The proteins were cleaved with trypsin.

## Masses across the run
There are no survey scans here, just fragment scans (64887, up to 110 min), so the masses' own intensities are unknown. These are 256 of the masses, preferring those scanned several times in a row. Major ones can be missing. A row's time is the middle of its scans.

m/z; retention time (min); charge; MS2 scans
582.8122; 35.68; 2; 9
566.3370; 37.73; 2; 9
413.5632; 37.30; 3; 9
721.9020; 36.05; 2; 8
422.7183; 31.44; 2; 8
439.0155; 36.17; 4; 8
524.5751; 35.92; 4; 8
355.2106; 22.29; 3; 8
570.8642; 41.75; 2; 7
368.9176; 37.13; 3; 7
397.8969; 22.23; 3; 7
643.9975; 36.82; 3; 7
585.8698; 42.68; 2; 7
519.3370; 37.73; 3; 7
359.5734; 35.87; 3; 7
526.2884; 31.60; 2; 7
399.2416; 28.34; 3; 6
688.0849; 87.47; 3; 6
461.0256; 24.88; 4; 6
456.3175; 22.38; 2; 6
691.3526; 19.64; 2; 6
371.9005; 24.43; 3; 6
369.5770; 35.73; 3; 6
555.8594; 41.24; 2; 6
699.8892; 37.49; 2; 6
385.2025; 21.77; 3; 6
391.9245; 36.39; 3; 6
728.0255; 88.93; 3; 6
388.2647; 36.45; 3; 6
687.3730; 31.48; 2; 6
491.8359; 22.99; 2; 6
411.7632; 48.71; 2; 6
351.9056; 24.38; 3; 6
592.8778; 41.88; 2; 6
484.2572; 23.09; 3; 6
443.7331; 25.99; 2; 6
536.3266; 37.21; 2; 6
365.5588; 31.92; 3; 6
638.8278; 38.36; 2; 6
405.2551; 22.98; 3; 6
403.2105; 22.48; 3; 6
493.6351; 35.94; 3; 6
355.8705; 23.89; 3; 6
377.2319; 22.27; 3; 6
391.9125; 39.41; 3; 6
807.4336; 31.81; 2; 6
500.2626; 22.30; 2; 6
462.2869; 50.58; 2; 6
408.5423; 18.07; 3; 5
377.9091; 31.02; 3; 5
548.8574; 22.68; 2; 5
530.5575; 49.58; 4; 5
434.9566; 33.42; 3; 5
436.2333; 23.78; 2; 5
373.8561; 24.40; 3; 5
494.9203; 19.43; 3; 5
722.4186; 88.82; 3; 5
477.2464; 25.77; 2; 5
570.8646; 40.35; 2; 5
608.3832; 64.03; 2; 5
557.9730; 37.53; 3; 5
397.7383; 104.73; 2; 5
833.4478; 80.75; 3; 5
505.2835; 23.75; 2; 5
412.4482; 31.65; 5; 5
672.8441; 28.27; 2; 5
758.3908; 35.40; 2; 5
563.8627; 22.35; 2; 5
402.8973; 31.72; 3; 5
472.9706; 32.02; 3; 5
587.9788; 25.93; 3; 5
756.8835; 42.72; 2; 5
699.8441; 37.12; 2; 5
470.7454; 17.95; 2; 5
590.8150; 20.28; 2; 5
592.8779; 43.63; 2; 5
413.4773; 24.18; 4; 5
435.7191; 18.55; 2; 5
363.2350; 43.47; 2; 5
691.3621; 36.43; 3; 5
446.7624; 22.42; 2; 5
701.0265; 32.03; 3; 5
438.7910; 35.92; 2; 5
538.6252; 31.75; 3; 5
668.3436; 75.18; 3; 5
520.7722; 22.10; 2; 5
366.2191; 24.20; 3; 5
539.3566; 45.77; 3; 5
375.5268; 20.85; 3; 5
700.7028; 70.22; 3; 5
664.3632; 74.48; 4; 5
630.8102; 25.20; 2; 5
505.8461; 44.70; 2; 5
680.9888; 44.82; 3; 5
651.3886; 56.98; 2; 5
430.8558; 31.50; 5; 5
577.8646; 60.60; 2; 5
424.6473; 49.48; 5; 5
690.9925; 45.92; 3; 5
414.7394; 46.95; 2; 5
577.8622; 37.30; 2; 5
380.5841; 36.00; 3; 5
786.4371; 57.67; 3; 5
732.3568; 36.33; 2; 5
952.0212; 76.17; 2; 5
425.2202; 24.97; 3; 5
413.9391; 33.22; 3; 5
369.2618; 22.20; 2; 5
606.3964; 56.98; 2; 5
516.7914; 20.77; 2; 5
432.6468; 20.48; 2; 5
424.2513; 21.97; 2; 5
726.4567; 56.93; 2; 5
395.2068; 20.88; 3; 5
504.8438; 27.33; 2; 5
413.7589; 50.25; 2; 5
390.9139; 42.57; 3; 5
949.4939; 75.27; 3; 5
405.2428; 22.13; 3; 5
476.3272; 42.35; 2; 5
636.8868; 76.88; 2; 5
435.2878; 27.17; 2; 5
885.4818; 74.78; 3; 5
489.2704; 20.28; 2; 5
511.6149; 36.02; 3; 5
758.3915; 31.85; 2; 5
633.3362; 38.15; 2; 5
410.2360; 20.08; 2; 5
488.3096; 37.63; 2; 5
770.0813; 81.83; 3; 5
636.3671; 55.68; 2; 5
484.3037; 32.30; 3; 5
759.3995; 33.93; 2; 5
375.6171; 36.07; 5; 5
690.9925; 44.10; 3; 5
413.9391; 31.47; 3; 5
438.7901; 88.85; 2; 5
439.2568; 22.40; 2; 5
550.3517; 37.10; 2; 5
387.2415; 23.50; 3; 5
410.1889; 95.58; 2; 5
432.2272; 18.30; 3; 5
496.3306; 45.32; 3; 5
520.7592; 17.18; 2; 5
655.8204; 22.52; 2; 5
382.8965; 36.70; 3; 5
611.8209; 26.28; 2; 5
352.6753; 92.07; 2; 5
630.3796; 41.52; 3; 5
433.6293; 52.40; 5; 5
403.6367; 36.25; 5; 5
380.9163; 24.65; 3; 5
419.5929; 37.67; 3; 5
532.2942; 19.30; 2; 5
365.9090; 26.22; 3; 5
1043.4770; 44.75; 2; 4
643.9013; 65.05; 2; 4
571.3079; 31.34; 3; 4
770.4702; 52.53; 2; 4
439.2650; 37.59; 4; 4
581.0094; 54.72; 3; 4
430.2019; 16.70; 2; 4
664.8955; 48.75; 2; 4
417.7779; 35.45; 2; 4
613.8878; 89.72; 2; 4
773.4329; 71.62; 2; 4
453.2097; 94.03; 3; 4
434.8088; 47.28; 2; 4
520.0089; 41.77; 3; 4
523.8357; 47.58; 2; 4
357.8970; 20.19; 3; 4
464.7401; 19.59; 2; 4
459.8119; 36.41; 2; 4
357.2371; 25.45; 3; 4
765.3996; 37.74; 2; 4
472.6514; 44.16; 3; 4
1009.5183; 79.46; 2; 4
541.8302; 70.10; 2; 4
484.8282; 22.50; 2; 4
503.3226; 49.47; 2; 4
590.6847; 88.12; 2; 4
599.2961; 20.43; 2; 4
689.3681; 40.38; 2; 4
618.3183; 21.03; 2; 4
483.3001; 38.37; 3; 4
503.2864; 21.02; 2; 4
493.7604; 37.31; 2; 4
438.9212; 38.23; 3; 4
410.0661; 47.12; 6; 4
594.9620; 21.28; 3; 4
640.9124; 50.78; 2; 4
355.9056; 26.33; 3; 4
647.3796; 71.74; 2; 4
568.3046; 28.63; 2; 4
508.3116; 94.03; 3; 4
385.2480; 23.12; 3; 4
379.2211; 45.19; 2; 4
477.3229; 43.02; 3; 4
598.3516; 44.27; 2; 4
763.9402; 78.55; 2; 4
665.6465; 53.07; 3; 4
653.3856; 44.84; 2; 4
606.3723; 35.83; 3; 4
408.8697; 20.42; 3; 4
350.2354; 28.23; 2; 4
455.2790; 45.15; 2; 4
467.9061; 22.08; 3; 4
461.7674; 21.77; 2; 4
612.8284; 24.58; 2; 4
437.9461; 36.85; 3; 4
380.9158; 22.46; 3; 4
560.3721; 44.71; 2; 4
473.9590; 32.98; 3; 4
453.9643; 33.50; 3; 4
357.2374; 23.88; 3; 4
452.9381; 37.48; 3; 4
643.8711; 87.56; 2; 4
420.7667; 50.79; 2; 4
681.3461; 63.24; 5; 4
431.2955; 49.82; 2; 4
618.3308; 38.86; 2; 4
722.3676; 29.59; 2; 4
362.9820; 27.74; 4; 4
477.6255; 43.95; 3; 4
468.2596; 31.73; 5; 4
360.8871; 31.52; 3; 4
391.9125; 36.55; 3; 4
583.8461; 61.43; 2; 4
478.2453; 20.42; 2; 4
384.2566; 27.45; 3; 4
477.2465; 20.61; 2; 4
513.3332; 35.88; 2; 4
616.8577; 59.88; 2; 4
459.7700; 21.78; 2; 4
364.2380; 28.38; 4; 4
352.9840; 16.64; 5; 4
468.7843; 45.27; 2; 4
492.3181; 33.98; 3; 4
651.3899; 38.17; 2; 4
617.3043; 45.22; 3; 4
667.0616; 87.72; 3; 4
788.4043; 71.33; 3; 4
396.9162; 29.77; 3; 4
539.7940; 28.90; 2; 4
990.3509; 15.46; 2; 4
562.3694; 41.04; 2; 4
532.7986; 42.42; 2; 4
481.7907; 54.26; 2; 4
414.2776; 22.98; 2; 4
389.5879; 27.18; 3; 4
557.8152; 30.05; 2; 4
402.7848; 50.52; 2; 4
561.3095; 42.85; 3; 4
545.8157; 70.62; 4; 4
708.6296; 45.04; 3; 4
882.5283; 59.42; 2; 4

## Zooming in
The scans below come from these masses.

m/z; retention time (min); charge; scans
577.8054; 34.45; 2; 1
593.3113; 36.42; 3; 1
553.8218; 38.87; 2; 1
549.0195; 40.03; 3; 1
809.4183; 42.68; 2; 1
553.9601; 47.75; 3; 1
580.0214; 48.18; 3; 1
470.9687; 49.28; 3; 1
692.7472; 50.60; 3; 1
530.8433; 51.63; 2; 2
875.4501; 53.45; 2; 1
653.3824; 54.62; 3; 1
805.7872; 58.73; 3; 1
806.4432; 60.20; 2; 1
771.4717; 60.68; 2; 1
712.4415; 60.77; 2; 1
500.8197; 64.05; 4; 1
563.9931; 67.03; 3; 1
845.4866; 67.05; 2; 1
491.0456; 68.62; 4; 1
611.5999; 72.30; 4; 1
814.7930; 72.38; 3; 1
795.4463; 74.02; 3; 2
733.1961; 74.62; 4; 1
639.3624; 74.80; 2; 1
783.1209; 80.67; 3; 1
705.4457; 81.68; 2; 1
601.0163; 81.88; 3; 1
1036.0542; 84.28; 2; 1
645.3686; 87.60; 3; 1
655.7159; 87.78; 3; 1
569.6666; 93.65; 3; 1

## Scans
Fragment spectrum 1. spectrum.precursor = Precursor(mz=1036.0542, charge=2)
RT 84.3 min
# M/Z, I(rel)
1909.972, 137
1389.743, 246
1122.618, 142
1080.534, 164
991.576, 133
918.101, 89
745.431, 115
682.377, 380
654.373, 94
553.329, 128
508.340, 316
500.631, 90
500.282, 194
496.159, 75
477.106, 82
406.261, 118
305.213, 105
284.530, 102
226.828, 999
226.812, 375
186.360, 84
Peptide candidates:
#1 (tmtpro)-TFEPVIMYYDGK(tmtpro) (prob. 0.99)
Annotation:
ion	m/z
intact tag	305.213
b1	406.261
y2	508.340
b2	553.329
a3	654.373
b3	682.377
b6	991.576
y6	1080.534
b7	1122.618
y9	1389.743

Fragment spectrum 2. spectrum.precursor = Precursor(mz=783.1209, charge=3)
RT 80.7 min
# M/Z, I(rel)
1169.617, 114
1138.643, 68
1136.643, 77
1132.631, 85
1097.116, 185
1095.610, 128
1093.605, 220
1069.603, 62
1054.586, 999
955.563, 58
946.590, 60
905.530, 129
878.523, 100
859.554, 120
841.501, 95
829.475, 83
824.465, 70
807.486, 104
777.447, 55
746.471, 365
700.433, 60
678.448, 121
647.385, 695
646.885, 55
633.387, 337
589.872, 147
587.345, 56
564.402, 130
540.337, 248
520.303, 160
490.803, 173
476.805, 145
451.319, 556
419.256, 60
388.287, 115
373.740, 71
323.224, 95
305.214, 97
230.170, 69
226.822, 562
Peptide candidates: unknown
Part of the spectrum fits: (tmtpro)-NTLLLSSTDK(tmtpro)QVNDIAENIK(tmtpro) (4+, m/z 782.95): y1 451.319, b2 520.303, y2 564.402, b3 633.387, y3 678.448, b4 746.471, y4 807.486, b5 859.554, y5 878.523, b6 946.590

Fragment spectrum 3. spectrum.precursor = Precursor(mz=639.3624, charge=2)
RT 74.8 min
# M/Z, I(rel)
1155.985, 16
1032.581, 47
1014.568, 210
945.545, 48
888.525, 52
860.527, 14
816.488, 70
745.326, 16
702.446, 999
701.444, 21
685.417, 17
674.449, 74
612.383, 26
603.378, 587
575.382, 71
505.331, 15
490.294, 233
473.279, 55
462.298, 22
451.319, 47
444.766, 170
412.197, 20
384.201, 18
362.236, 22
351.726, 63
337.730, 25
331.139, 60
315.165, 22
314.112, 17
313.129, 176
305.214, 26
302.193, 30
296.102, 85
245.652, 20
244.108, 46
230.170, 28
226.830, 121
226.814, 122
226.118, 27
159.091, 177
Peptide candidates:
#1 (tmtpro)-GQLVWGSVAG (prob. 0.95)
Annotation:
ion	m/z
imm. W	159.091
internal WG	244.108
intact tag	305.214
internal WGS-H2O	313.129
y4-H2O	315.165
internal WGS	331.139
b1	362.236
a2	462.298
b2	490.294
a3	575.382
b3	603.378
a4	674.449
b4-NH3	685.417
b4	702.446
a5	860.527
b5	888.525
b6	945.545
b7-H2O	1014.568
b7	1032.581

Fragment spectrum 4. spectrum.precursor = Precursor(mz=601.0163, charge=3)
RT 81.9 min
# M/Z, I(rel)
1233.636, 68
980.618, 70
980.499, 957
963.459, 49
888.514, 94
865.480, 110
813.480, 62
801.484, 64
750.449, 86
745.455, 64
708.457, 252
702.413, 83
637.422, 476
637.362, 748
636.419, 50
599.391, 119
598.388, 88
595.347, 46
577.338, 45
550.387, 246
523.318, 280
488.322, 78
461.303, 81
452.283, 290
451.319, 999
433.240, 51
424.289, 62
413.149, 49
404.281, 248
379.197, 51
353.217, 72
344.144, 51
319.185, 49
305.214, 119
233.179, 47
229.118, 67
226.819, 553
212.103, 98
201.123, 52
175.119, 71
Peptide candidates:
#1 (tmtpro)-FANLDDLASVK(tmtpro) (prob. 0.99)
Annotation:
ion	m/z
internal LD-CO	201.123
internal LD	229.118
intact tag	305.214
internal LDD	344.144
a1	424.289
y1	451.319
b1	452.283
b2	523.318
y2	550.387
b3	637.362
y3	637.422
y4	708.457
b4	750.449
b5	865.480
b6	980.499
b9-H2O	1233.636

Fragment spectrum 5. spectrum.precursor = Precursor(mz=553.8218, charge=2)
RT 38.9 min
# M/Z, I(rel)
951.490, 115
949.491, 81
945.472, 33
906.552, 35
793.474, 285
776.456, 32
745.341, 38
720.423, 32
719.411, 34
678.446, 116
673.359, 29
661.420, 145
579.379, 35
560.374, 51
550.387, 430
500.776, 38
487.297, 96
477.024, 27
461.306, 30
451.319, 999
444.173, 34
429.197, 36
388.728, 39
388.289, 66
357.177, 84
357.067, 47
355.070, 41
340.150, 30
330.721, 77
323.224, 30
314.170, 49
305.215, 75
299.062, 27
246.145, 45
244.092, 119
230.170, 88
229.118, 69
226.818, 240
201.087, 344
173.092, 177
Peptide candidates:
#1 AEIDQVK(tmtpro) (prob. 0.98)
Annotation:
ion	m/z
a2	173.092
b2	201.087
internal ID	229.118
internal DQ	244.092
intact tag	305.215
b3	314.170
internal IDQ	357.177
y4-NH3++	388.728
b4	429.197
y1	451.319
y2	550.387
y3-NH3	661.420
y3	678.446
y4	793.474
y5	906.552

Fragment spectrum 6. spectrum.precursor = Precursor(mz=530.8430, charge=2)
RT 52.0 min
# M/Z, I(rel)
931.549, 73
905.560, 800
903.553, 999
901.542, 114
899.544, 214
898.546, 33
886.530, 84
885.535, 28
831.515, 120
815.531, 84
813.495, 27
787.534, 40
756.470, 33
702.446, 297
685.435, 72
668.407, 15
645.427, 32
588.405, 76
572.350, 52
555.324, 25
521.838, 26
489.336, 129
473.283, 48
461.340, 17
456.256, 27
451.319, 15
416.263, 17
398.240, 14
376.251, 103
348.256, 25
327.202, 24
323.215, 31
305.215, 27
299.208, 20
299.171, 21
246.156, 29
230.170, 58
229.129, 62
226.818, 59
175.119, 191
Peptide candidates:
#1 (tmtpro)-AIVGGIAR (prob. 0.99)
Annotation:
ion	m/z
y1	175.119
y2-NH3	229.129
y2	246.156
internal GGIA	299.171
intact tag	305.215
internal IVGG	327.202
a1	348.256
b1	376.251
y4	416.263
y5-NH3	456.256
a2	461.340
y5	473.283
b2	489.336
precursor-H2O++	521.838
y6-NH3	555.324
y6	572.350
b3	588.405
b4	645.427
y7-NH3	668.407
y7	685.435
b5	702.446
a6	787.534
b6	815.531

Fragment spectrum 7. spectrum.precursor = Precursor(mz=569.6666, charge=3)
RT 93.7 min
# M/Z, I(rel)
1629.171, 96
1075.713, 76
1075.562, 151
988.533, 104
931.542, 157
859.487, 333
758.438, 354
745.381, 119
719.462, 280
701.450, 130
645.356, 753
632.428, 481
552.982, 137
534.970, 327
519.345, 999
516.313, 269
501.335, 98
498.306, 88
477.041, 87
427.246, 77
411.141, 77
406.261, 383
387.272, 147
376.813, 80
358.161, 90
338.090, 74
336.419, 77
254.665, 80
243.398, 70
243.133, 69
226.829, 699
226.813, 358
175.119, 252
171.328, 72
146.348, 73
Peptide candidates:
#1 (tmtpro)-TLLSETLEEVLR (prob. 0.99)
Annotation:
ion	m/z
y1	175.119
internal LE	243.133
internal EEV	358.161
y3	387.272
b1	406.261
y4-H2O	498.306
b2-H2O	501.335
y4	516.313
b2	519.345
b3	632.428
y5	645.356
b4-H2O	701.450
b4	719.462
y6	758.438
y7	859.487
b6-H2O	931.542
y8	988.533
y9	1075.562

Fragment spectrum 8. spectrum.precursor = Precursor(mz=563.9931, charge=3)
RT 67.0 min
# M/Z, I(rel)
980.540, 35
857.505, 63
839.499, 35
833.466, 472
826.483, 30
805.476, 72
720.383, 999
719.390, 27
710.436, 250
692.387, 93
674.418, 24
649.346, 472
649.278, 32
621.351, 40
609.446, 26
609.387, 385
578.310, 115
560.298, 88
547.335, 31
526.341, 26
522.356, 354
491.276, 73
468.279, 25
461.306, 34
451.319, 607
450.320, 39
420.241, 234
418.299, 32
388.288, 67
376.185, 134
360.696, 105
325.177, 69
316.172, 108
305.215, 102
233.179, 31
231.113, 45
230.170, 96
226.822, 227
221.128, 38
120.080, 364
Peptide candidates:
#1 (tmtpro)-N(deam)ASAALFTSAK(tmtpro) (prob. 0.99)
Annotation:
ion	m/z
imm. F	120.080
intact tag	305.215
b1	420.241
y1	451.319
b2	491.276
y2	522.356
b3-H2O	560.298
b3	578.310
y3	609.387
a4	621.351
b4	649.346
a5	692.387
y4	710.436
b5	720.383
a6	805.476
b6	833.466
y5-H2O	839.499
y5	857.505
b7	980.540

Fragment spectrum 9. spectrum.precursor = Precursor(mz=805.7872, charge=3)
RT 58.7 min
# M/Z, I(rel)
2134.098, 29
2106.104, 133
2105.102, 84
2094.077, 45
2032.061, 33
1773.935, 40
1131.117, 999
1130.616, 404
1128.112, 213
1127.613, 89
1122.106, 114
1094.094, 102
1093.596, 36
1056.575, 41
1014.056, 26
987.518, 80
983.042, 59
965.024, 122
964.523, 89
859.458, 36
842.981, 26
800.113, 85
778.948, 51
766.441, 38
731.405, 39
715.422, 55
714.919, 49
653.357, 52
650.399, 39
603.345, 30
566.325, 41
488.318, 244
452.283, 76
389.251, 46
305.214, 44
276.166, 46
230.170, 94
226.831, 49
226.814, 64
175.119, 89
Peptide candidates:
#1 (tmtpro)-FNSLTK(tmtpro)EQQQDVITR (prob. 0.99)
Annotation:
ion	m/z
y1	175.119
y2	276.166
intact tag	305.214
y3	389.251
b1	452.283
y4	488.318
b2	566.325
y5	603.345
b6++	650.399
b3	653.357
b7++	714.919
b7++ M+1	715.422
y6	731.405
b4	766.441
b8++	778.948
precursor-NH3+++	800.113
b9++	842.981
y7	859.458
b11++	964.523
b11++ M+1	965.024
y8	987.518
b12++	1014.056

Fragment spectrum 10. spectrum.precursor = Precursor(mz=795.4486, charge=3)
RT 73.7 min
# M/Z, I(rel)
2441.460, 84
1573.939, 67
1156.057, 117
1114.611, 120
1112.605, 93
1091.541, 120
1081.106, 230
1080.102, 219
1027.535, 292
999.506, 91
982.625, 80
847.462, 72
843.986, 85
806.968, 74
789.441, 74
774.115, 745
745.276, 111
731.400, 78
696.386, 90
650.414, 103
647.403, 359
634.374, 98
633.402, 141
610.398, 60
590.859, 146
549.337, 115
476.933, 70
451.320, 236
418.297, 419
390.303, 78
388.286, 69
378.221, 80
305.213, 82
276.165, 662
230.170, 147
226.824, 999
Peptide candidates:
#1 (tmtpro)-LTDNK(tmtpro)IPM(ox)LTELDTR (prob. 0.90)
Annotation:
ion	m/z
y2	276.165
intact tag	305.213
a1	390.303
b1	418.297
b5++	590.859
b3	634.374
b6++	647.403
b4-NH3	731.400
precursor-CH4SO+++	774.115
precursor-H2O+++	789.441
y7	847.462
y9-CH4SO	1027.535
y9	1091.541

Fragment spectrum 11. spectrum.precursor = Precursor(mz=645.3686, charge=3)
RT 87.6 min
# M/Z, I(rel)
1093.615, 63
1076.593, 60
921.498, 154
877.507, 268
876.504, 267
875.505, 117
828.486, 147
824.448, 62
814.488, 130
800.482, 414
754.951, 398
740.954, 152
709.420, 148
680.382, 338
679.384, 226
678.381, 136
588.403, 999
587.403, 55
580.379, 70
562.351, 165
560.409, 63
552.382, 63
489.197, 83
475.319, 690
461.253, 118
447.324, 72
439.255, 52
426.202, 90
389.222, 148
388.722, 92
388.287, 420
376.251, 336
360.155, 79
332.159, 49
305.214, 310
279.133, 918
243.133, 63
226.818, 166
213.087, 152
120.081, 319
Peptide candidates:
#1 (tmtpro)-AVLPDFEK(tmtpro)FPY (prob. 0.99)
Annotation:
ion	m/z
imm. F	120.081
internal PD	213.087
y2	279.133
intact tag	305.214
internal PDF	360.155
b1	376.251
y3	426.202
a2	447.324
b2	475.319
internal PDFE	489.197
internal K(tmtpro)F-CO	552.382
a3	560.409
internal EK(tmtpro)	562.351
internal K(tmtpro)F	580.379
b3	588.403
internal FEK(tmtpro)	709.420
b8++	754.951
b5	800.482
internal DFEK(tmtpro)	824.448
b9++	828.486
internal PDFEK(tmtpro)	921.498
b7	1076.593

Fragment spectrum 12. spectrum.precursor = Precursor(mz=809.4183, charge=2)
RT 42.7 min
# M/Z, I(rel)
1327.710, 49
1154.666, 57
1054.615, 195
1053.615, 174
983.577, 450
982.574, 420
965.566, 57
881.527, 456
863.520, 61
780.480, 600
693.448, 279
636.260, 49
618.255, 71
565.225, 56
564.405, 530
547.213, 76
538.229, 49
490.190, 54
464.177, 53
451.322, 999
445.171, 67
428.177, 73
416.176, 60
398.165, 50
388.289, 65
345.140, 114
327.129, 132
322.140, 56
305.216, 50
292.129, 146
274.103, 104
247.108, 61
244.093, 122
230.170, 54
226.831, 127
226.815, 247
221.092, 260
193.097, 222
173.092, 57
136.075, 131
Peptide candidates:
#1 GYAGDTATTSEIK(tmtpro) (prob. 0.99)
Annotation:
ion	m/z
imm. Y	136.075
internal TA	173.092
a2	193.097
b2	221.092
internal AGD	244.093
internal GDT	274.103
b3	292.129
intact tag	305.216
internal AGDT	345.140
y1	451.322
b5	464.177
b6-H2O	547.213
y2	564.405
b6	565.225
b7-H2O	618.255
b7	636.260
y3	693.448
y4	780.480
y5-H2O	863.520
y5	881.527
y6	982.574
y6 M+1	983.577
y7	1053.615
y7 M+1	1054.615
y8	1154.666

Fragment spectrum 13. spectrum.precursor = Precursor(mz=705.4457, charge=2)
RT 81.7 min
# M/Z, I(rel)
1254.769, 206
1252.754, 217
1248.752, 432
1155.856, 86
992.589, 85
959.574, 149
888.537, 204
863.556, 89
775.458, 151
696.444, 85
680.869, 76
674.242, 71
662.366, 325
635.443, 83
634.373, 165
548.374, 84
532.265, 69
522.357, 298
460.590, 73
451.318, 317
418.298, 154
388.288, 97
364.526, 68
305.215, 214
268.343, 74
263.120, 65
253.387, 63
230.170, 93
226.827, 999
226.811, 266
Peptide candidates:
#1 (tmtpro)-LEDLLAK(tmtpro) (prob. 0.98)
Annotation:
ion	m/z
intact tag	305.215
b1	418.298
y1	451.318
y2	522.357
a3	634.373
y3	635.443
b3	662.366
precursor-H2O++	696.444
b4	775.458
y5	863.556
b5	888.537
b6	959.574
y6	992.589

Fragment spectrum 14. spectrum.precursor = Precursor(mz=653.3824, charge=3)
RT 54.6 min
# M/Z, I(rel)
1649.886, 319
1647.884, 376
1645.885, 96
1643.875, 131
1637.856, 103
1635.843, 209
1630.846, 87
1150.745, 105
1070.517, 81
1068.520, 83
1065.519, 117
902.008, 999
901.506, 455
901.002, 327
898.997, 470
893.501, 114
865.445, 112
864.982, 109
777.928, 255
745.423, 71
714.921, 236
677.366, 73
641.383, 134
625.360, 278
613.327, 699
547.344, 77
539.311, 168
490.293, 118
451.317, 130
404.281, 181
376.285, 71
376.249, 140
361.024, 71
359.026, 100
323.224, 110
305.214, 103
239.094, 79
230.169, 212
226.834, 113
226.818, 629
Peptide candidates:
#1 (tmtpro)-VGK(tmtpro)AESTFIQNR (prob. 0.70)
Annotation:
ion	m/z
intact tag	305.214
a1	376.285
b1	404.281
b5++	547.344
b7++	641.383
y5	677.366
b8++	714.921
y11++	777.928
y7	865.445
y9	1065.519

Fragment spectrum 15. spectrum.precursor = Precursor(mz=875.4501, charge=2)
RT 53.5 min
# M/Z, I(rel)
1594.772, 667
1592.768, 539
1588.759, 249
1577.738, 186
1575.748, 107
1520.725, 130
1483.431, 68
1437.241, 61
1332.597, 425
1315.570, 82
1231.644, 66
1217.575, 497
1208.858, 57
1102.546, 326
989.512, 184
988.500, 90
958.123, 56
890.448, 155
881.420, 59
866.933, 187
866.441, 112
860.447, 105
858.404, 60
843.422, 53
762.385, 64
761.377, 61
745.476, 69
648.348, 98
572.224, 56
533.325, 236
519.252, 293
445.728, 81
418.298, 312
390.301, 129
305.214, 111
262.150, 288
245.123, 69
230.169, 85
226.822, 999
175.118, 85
Peptide candidates:
#1 (tmtpro)-IN(deam)DNQVIEGAESR (prob. 0.99)
Annotation:
ion	m/z
y1	175.118
y2-NH3	245.123
y2	262.150
intact tag	305.214
a1	390.301
b1	418.298
y5	519.252
b2	533.325
b3	648.348
y7	761.377
b4	762.385
y8-NH3	843.422
y8	860.447
precursor-H2O++	866.441
precursor-NH3++	866.933
b5	890.448
y9	988.500
b6	989.512
y10	1102.546
y11	1217.575
b8	1231.644
y12-NH3	1315.570
y12	1332.597

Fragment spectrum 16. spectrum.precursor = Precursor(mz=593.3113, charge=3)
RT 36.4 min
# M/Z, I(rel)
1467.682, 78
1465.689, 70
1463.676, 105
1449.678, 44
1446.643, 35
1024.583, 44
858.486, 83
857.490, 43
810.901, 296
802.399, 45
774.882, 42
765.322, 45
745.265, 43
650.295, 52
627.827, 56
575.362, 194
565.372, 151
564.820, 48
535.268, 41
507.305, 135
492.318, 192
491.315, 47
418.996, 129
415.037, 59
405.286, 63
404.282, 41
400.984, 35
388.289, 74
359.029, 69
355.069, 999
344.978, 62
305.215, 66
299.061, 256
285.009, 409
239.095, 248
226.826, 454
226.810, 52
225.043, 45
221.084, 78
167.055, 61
Peptide candidates:
#1 (tmtpro)-DDDDGK(tmtpro)VYSR (prob. 0.90)
Annotation:
ion	m/z
intact tag	305.215
y6++	507.305
b2	535.268
y7++	564.820
b6++	627.827
b3	650.295
b4	765.322

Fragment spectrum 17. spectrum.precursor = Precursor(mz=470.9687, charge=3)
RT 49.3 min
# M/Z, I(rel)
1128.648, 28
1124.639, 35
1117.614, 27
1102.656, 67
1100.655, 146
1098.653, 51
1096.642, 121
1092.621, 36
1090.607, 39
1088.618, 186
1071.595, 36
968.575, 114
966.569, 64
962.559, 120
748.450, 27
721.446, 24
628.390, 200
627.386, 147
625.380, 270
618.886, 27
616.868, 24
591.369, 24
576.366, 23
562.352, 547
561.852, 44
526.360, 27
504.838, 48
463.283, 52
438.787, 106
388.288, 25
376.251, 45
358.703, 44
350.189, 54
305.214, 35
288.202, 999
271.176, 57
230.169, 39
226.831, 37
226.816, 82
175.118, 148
Peptide candidates:
#1 (tmtpro)-ASLK(tmtpro)DIR (prob. 0.90)
Annotation:
ion	m/z
y1	175.118
y2-NH3	271.176
y2	288.202
intact tag	305.214
b1	376.251
b2	463.283
b4++	504.838
b5++	562.352
b3	576.366
internal SLK(tmtpro)D	748.450

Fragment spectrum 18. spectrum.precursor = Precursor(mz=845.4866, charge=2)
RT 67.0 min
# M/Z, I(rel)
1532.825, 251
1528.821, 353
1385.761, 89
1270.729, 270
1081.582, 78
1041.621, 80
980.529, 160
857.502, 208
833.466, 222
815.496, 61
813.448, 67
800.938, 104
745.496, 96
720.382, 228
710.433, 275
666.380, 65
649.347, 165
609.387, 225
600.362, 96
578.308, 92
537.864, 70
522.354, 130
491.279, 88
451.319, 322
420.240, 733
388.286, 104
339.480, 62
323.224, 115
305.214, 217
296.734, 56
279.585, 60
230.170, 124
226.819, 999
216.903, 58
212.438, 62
The same neutral mass as scan 8, at another charge and at about the same time. Shared peaks include scan 8's b5, b6, b7, y1, y2, y3, y4 and y5.
Peptide candidates:
#1 (tmtpro)-N(deam)ASAALFTSAK(tmtpro) (prob. 0.99)
Annotation:
ion	m/z
intact tag	305.214
b1	420.240
y1	451.319
b2	491.279
y2	522.354
b3	578.308
y3	609.387
b4	649.347
y4	710.433
b5	720.382
b6	833.466
y5	857.502
b7	980.529
y7	1041.621
b8	1081.582
y10	1270.729

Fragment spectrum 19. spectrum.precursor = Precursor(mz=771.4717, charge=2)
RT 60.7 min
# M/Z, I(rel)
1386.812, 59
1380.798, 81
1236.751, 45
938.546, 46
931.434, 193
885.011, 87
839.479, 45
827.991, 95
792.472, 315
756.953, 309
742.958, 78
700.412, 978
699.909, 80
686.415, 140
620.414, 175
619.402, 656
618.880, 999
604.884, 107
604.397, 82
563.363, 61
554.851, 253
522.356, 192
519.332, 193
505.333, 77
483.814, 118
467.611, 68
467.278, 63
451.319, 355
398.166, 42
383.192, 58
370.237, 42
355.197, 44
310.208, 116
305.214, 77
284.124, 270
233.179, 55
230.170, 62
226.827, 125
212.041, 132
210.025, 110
Peptide candidates:
#1 (tmtpro)-SLVVVSSDK(tmtpro) (prob. 0.90)
Annotation:
ion	m/z
intact tag	305.214
y1	451.319
b2	505.333
b3	604.397
y5	839.479
y6	938.546

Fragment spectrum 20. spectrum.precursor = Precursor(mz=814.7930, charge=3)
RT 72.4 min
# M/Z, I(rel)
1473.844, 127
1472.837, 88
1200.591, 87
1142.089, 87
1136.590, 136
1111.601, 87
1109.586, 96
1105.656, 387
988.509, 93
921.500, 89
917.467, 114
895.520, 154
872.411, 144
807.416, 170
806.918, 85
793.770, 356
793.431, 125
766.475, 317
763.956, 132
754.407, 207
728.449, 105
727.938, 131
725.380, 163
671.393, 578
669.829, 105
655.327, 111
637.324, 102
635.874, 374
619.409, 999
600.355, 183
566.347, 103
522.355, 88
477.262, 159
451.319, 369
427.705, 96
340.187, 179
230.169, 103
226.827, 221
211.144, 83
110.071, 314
Peptide candidates:
#1 (tmtpro)-RIINEPTAAALAYGMDK(tmtpro) (prob. 0.99)
Annotation:
ion	m/z
y1	451.319
y2	566.347
b8++	600.355
b9++	635.874
b10++	671.393
b11++	727.938
y4	754.407
y5	917.467
y6	988.509
Another precursor seems to contribute: (tmtpro)-GDFTM(ox)IGGTHPIEFPAK(tmtpro) (3+, m/z 814.77): b2 477.262, y2 522.355, y3 619.409, b4 725.380, y4 766.475, b5 872.411, y5 895.520, y7 1105.656, b9 1200.591

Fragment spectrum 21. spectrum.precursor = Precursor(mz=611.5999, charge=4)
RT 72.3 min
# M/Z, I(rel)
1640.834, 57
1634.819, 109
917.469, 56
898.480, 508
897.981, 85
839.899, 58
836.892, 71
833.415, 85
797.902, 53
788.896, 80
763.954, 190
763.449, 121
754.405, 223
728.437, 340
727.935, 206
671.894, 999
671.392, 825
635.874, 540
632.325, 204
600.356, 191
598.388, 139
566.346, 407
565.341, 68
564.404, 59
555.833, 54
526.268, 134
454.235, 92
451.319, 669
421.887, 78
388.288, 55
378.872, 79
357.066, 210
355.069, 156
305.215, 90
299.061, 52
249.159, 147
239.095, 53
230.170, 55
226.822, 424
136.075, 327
Peptide candidates:
#1 (tmtpro)-RIINEPTAAALAYGMDK(tmtpro) via the M+1 peak (prob. 0.99)
Annotation:
ion	m/z
imm. Y	136.075
intact tag	305.215
y1	451.319
b7-H2O++	555.833
y2	566.346
b8++	600.356
b9++	635.874
b10++	671.392
b10++ M+1	671.894
b11++	727.935
b11++ M+1	728.437
y4	754.405
b12++	763.449
b12++ M+1	763.954
y5	917.469

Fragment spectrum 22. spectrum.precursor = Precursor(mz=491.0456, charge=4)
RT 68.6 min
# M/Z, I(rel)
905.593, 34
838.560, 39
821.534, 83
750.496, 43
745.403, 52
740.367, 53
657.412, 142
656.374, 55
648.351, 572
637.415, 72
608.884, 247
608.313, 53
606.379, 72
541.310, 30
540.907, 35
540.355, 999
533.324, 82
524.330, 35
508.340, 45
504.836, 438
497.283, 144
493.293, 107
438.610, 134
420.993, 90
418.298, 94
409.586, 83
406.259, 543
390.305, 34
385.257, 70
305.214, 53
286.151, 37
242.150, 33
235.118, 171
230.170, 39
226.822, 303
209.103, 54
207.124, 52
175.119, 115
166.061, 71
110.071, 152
Peptide candidates:
#1 (tmtpro)-IDDPHAAVAILRPLR (prob. 0.99)
Annotation:
ion	m/z
imm. H	110.071
y1	175.119
internal PH-CO	207.124
internal HA	209.103
internal PH	235.118
internal AAV	242.150
intact tag	305.214
y3	385.257
a1	390.305
y11+++	406.259
b1	418.298
y12+++	438.610
y9++	504.836
y4-NH3	524.330
b2	533.324
y10++	540.355
y11++	608.884
y5-NH3	637.415
b3	648.351
y12++	657.412
b4	745.403
y6-NH3	750.496
y7-NH3	821.534
y7	838.560

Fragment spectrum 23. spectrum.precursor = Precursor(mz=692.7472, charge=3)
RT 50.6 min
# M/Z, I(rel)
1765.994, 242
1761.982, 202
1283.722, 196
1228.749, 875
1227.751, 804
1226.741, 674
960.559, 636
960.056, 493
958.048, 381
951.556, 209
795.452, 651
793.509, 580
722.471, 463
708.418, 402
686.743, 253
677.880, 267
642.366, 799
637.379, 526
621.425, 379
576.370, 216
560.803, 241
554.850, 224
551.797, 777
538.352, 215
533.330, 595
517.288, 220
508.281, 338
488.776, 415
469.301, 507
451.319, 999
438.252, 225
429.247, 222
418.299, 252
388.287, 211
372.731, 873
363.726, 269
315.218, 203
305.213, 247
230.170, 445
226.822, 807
Peptide candidates:
#1 (tmtpro)-K(tmtpro)AEQW(diox)ATGLK(tmtpro) (prob. 0.90)
Annotation:
ion	m/z
intact tag	305.213
y1	451.319
b3++	469.301
b4++	533.330
y3	621.425
b5++	642.366
b6++	677.880
precursor-H2O+++	686.743
y4	722.471
y5	793.509
b5	1283.722

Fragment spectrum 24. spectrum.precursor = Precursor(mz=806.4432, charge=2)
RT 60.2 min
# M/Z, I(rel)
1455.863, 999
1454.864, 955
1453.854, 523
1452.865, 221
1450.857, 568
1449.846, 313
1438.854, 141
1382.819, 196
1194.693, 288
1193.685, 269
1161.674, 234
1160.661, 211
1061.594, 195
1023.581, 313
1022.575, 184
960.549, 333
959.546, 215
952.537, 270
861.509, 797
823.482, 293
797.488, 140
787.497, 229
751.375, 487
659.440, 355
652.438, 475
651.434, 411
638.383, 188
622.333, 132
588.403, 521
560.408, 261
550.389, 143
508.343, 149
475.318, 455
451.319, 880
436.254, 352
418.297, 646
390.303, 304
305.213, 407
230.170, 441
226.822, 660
Peptide candidates:
#1 (tmtpro)-MWEPGAQGK(tmtpro) (prob. 0.99)
Annotation:
ion	m/z
intact tag	305.213
b1	436.254
y1	451.319
y2	508.343
b2	622.333
b3	751.375
y6	861.509
Another precursor seems to contribute: (tmtpro)-LGIAQGDTVK(tmtpro) (2+, m/z 805.49): b2 475.318, y2 550.389, b3 588.403, y3 651.434, b4 659.440, b5 787.497, y5 823.482, b7 959.546, y7 1022.575

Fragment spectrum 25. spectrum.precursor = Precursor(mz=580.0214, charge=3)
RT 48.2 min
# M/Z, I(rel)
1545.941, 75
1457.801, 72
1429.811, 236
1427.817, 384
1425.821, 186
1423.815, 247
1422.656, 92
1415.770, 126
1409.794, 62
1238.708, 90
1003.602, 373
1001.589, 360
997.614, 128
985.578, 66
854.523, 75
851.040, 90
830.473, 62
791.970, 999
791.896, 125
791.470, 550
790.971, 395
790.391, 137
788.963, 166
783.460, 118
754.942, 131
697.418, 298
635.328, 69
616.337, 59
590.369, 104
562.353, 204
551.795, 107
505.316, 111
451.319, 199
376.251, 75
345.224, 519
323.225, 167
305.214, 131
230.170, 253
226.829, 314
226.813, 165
Peptide candidates:
#1 (tmtpro)-GK(tmtpro)NTLGVDAVR (prob. 0.98)
Annotation:
ion	m/z
intact tag	305.214
y3	345.224
b4++	505.316
b6++	590.369
y6	616.337
b8++	697.418
y8	830.473

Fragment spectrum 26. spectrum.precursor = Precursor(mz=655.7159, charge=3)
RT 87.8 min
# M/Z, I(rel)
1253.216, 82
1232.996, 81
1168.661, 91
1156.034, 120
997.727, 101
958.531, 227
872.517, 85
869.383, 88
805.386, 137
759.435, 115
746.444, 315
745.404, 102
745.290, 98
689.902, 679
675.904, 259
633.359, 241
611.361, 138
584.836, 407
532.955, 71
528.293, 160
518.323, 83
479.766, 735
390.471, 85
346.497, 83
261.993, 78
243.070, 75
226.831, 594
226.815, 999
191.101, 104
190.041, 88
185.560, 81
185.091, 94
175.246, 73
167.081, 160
Peptide candidates:
#1 (tmtpro)-DRGPIDPLPLLPSVTA (prob. 0.90)
Annotation:
ion	m/z
internal PS-H2O	167.081
internal PS	185.091
y2	191.101
b6++	479.766
b7++	528.293
b8++	584.836
b3	633.359
b10++	689.902
b11++	746.444
b6	958.531
b8	1168.661

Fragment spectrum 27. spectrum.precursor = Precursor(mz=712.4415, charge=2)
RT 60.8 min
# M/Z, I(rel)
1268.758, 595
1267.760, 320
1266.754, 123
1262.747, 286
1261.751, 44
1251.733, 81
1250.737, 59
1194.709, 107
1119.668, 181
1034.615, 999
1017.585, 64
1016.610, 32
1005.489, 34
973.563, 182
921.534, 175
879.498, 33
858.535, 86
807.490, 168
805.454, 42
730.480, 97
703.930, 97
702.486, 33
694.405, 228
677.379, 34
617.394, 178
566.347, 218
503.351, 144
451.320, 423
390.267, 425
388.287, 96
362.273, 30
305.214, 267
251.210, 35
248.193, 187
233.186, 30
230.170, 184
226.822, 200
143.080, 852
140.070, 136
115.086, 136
Peptide candidates: unidentified

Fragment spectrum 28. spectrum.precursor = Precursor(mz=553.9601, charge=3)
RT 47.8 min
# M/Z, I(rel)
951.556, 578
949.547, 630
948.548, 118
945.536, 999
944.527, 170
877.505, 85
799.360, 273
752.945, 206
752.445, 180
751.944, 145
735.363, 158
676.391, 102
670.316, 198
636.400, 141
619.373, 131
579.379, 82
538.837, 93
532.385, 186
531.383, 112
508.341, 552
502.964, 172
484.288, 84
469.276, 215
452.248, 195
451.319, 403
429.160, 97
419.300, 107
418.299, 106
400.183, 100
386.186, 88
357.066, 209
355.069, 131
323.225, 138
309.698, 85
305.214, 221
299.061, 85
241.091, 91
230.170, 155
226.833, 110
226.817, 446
Relative to scan 24, the neutral mass is about 47.99 Da heavier. The peaks in common include scan 24's y1 and y2. Shifted by that mass: scan 24's b2 to 670.316, b3 to 799.360.
Peptide candidates:
#1 (tmtpro)-M(ox)W(diox)EPGAQGK(tmtpro) (prob. 0.90)
Annotation:
ion	m/z
intact tag	305.214
y1	451.319
b1	452.248
y2	508.341
y3-NH3	619.373
y3	636.400
b2	670.316
b3-CH4SO	735.363
b3	799.360

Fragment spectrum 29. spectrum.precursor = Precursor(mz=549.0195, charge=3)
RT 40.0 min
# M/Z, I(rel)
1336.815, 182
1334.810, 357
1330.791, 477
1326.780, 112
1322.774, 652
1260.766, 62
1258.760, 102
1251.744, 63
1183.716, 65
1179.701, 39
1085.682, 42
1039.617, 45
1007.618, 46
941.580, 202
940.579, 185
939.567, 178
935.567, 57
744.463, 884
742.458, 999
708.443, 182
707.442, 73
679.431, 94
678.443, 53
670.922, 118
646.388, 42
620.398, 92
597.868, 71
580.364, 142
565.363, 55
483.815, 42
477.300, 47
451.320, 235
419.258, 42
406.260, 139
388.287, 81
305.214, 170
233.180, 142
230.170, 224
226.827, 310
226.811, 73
Peptide candidates:
#1 (tmtpro)-TAGK(tmtpro)VEK(tmtpro) (prob. 0.90)
Annotation:
ion	m/z
intact tag	305.214
b1	406.260
y1	451.320
b2	477.300
b4++	483.815
y2	580.364
b6++	597.868
y6++	620.398
y3	679.431

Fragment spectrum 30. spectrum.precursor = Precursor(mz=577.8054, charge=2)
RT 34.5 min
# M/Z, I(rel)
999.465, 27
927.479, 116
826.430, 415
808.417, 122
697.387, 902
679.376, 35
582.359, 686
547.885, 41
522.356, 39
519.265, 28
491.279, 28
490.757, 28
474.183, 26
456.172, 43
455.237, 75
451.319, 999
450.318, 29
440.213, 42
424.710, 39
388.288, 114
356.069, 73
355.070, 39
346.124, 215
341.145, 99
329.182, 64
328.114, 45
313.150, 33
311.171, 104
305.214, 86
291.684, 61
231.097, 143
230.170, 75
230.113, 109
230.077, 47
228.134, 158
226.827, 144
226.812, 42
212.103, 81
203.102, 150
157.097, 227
Peptide candidates:
#1 VGATEDMK(tmtpro) (prob. 0.99)
Annotation:
ion	m/z
b2	157.097
internal TE-CO	203.102
internal GAT-H2O	212.103
b3	228.134
internal GAT	230.113
internal TE	231.097
intact tag	305.214
b4-H2O	311.171
internal TED-H2O	328.114
b4	329.182
internal TED	346.124
b5-H2O	440.213
y1	451.319
y5-H2O++	455.237
y6-H2O++	490.757
y7-H2O++	519.265
y2	582.359
y3-H2O	679.376
y3	697.387
y4-H2O	808.417
y4	826.430
y5	927.479

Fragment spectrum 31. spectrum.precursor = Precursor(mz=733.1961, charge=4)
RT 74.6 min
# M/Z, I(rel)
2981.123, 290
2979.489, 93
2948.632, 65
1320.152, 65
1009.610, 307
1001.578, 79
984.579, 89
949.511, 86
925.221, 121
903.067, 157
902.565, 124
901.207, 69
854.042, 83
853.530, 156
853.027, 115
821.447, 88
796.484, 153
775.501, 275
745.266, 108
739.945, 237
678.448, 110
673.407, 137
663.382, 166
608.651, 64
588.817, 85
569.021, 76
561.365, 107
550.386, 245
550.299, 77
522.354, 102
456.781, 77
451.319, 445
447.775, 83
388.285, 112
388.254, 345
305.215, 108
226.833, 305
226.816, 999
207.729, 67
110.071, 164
Peptide candidates:
#1 (tmtpro)-RK(tmtpro)LDELDLIVVDHPQVK(tmtpro) (prob. 0.99)
Annotation:
ion	m/z
imm. H	110.071
intact tag	305.215
y4++	388.254
y1	451.319
y5++	456.781
y2	550.386
b4++	561.365
b9+++	569.021
b12+++	673.407
y3	678.448
b7++	739.945
y4	775.501
b8++	796.484
b9++	853.027
b9++ M+1	853.530
b10++	902.565
b10++ M+1	903.067
b12++	1009.610

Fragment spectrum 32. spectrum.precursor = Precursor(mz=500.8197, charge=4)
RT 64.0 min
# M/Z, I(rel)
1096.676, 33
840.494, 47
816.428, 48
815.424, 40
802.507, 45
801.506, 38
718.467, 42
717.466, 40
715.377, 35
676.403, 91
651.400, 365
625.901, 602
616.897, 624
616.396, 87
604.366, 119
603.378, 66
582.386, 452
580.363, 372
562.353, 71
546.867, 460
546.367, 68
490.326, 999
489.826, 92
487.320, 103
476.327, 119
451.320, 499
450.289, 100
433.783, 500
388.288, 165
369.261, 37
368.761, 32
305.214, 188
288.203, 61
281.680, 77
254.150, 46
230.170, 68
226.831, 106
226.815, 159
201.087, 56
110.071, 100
Peptide candidates:
#1 (tmtpro)-EK(tmtpro)IIASVAEK(tmtpro) (prob. 0.98)
Annotation:
ion	m/z
internal AE	201.087
y2-H2O++	281.680
intact tag	305.214
b2++	433.783
y1	451.320
b3++	490.326
b4++	546.867
y2-H2O	562.353
y2	580.363
b5++	582.386
b6-H2O++	616.897
b6++	625.901
y3	651.400

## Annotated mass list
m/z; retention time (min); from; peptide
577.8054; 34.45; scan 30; VGATEDMK(tmtpro)
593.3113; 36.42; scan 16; (tmtpro)-DDDDGK(tmtpro)VYSR
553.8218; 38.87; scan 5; AEIDQVK(tmtpro)
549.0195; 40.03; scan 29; (tmtpro)-TAGK(tmtpro)VEK(tmtpro)
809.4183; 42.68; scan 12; GYAGDTATTSEIK(tmtpro)
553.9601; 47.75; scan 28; (tmtpro)-M(ox)W(diox)EPGAQGK(tmtpro)
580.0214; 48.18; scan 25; (tmtpro)-GK(tmtpro)NTLGVDAVR
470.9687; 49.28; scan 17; (tmtpro)-ASLK(tmtpro)DIR
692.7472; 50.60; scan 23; (tmtpro)-K(tmtpro)AEQW(diox)ATGLK(tmtpro)
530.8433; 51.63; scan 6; (tmtpro)-AIVGGIAR
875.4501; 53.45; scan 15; (tmtpro)-IN(deam)DNQVIEGAESR
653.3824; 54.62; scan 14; (tmtpro)-VGK(tmtpro)AESTFIQNR (uncertain)
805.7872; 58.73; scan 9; (tmtpro)-FNSLTK(tmtpro)EQQQDVITR
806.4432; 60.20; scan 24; (tmtpro)-MWEPGAQGK(tmtpro)
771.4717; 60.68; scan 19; (tmtpro)-SLVVVSSDK(tmtpro)
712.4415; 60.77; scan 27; unknown
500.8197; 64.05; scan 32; (tmtpro)-EK(tmtpro)IIASVAEK(tmtpro)
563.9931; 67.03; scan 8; (tmtpro)-N(deam)ASAALFTSAK(tmtpro)
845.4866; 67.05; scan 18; (tmtpro)-N(deam)ASAALFTSAK(tmtpro)
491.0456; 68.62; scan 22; (tmtpro)-IDDPHAAVAILRPLR
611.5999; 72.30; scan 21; (tmtpro)-RIINEPTAAALAYGMDK(tmtpro) via the M+1 peak
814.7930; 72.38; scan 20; (tmtpro)-RIINEPTAAALAYGMDK(tmtpro)
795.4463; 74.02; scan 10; (tmtpro)-LTDNK(tmtpro)IPM(ox)LTELDTR
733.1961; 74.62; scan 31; (tmtpro)-RK(tmtpro)LDELDLIVVDHPQVK(tmtpro)
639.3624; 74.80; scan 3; (tmtpro)-GQLVWGSVAG
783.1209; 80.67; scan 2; unknown
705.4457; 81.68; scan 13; (tmtpro)-LEDLLAK(tmtpro)
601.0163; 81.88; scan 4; (tmtpro)-FANLDDLASVK(tmtpro)
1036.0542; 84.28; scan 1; (tmtpro)-TFEPVIMYYDGK(tmtpro)
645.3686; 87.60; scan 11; (tmtpro)-AVLPDFEK(tmtpro)FPY
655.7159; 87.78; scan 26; (tmtpro)-DRGPIDPLPLLPSVTA
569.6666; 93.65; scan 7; (tmtpro)-TLLSETLEEVLR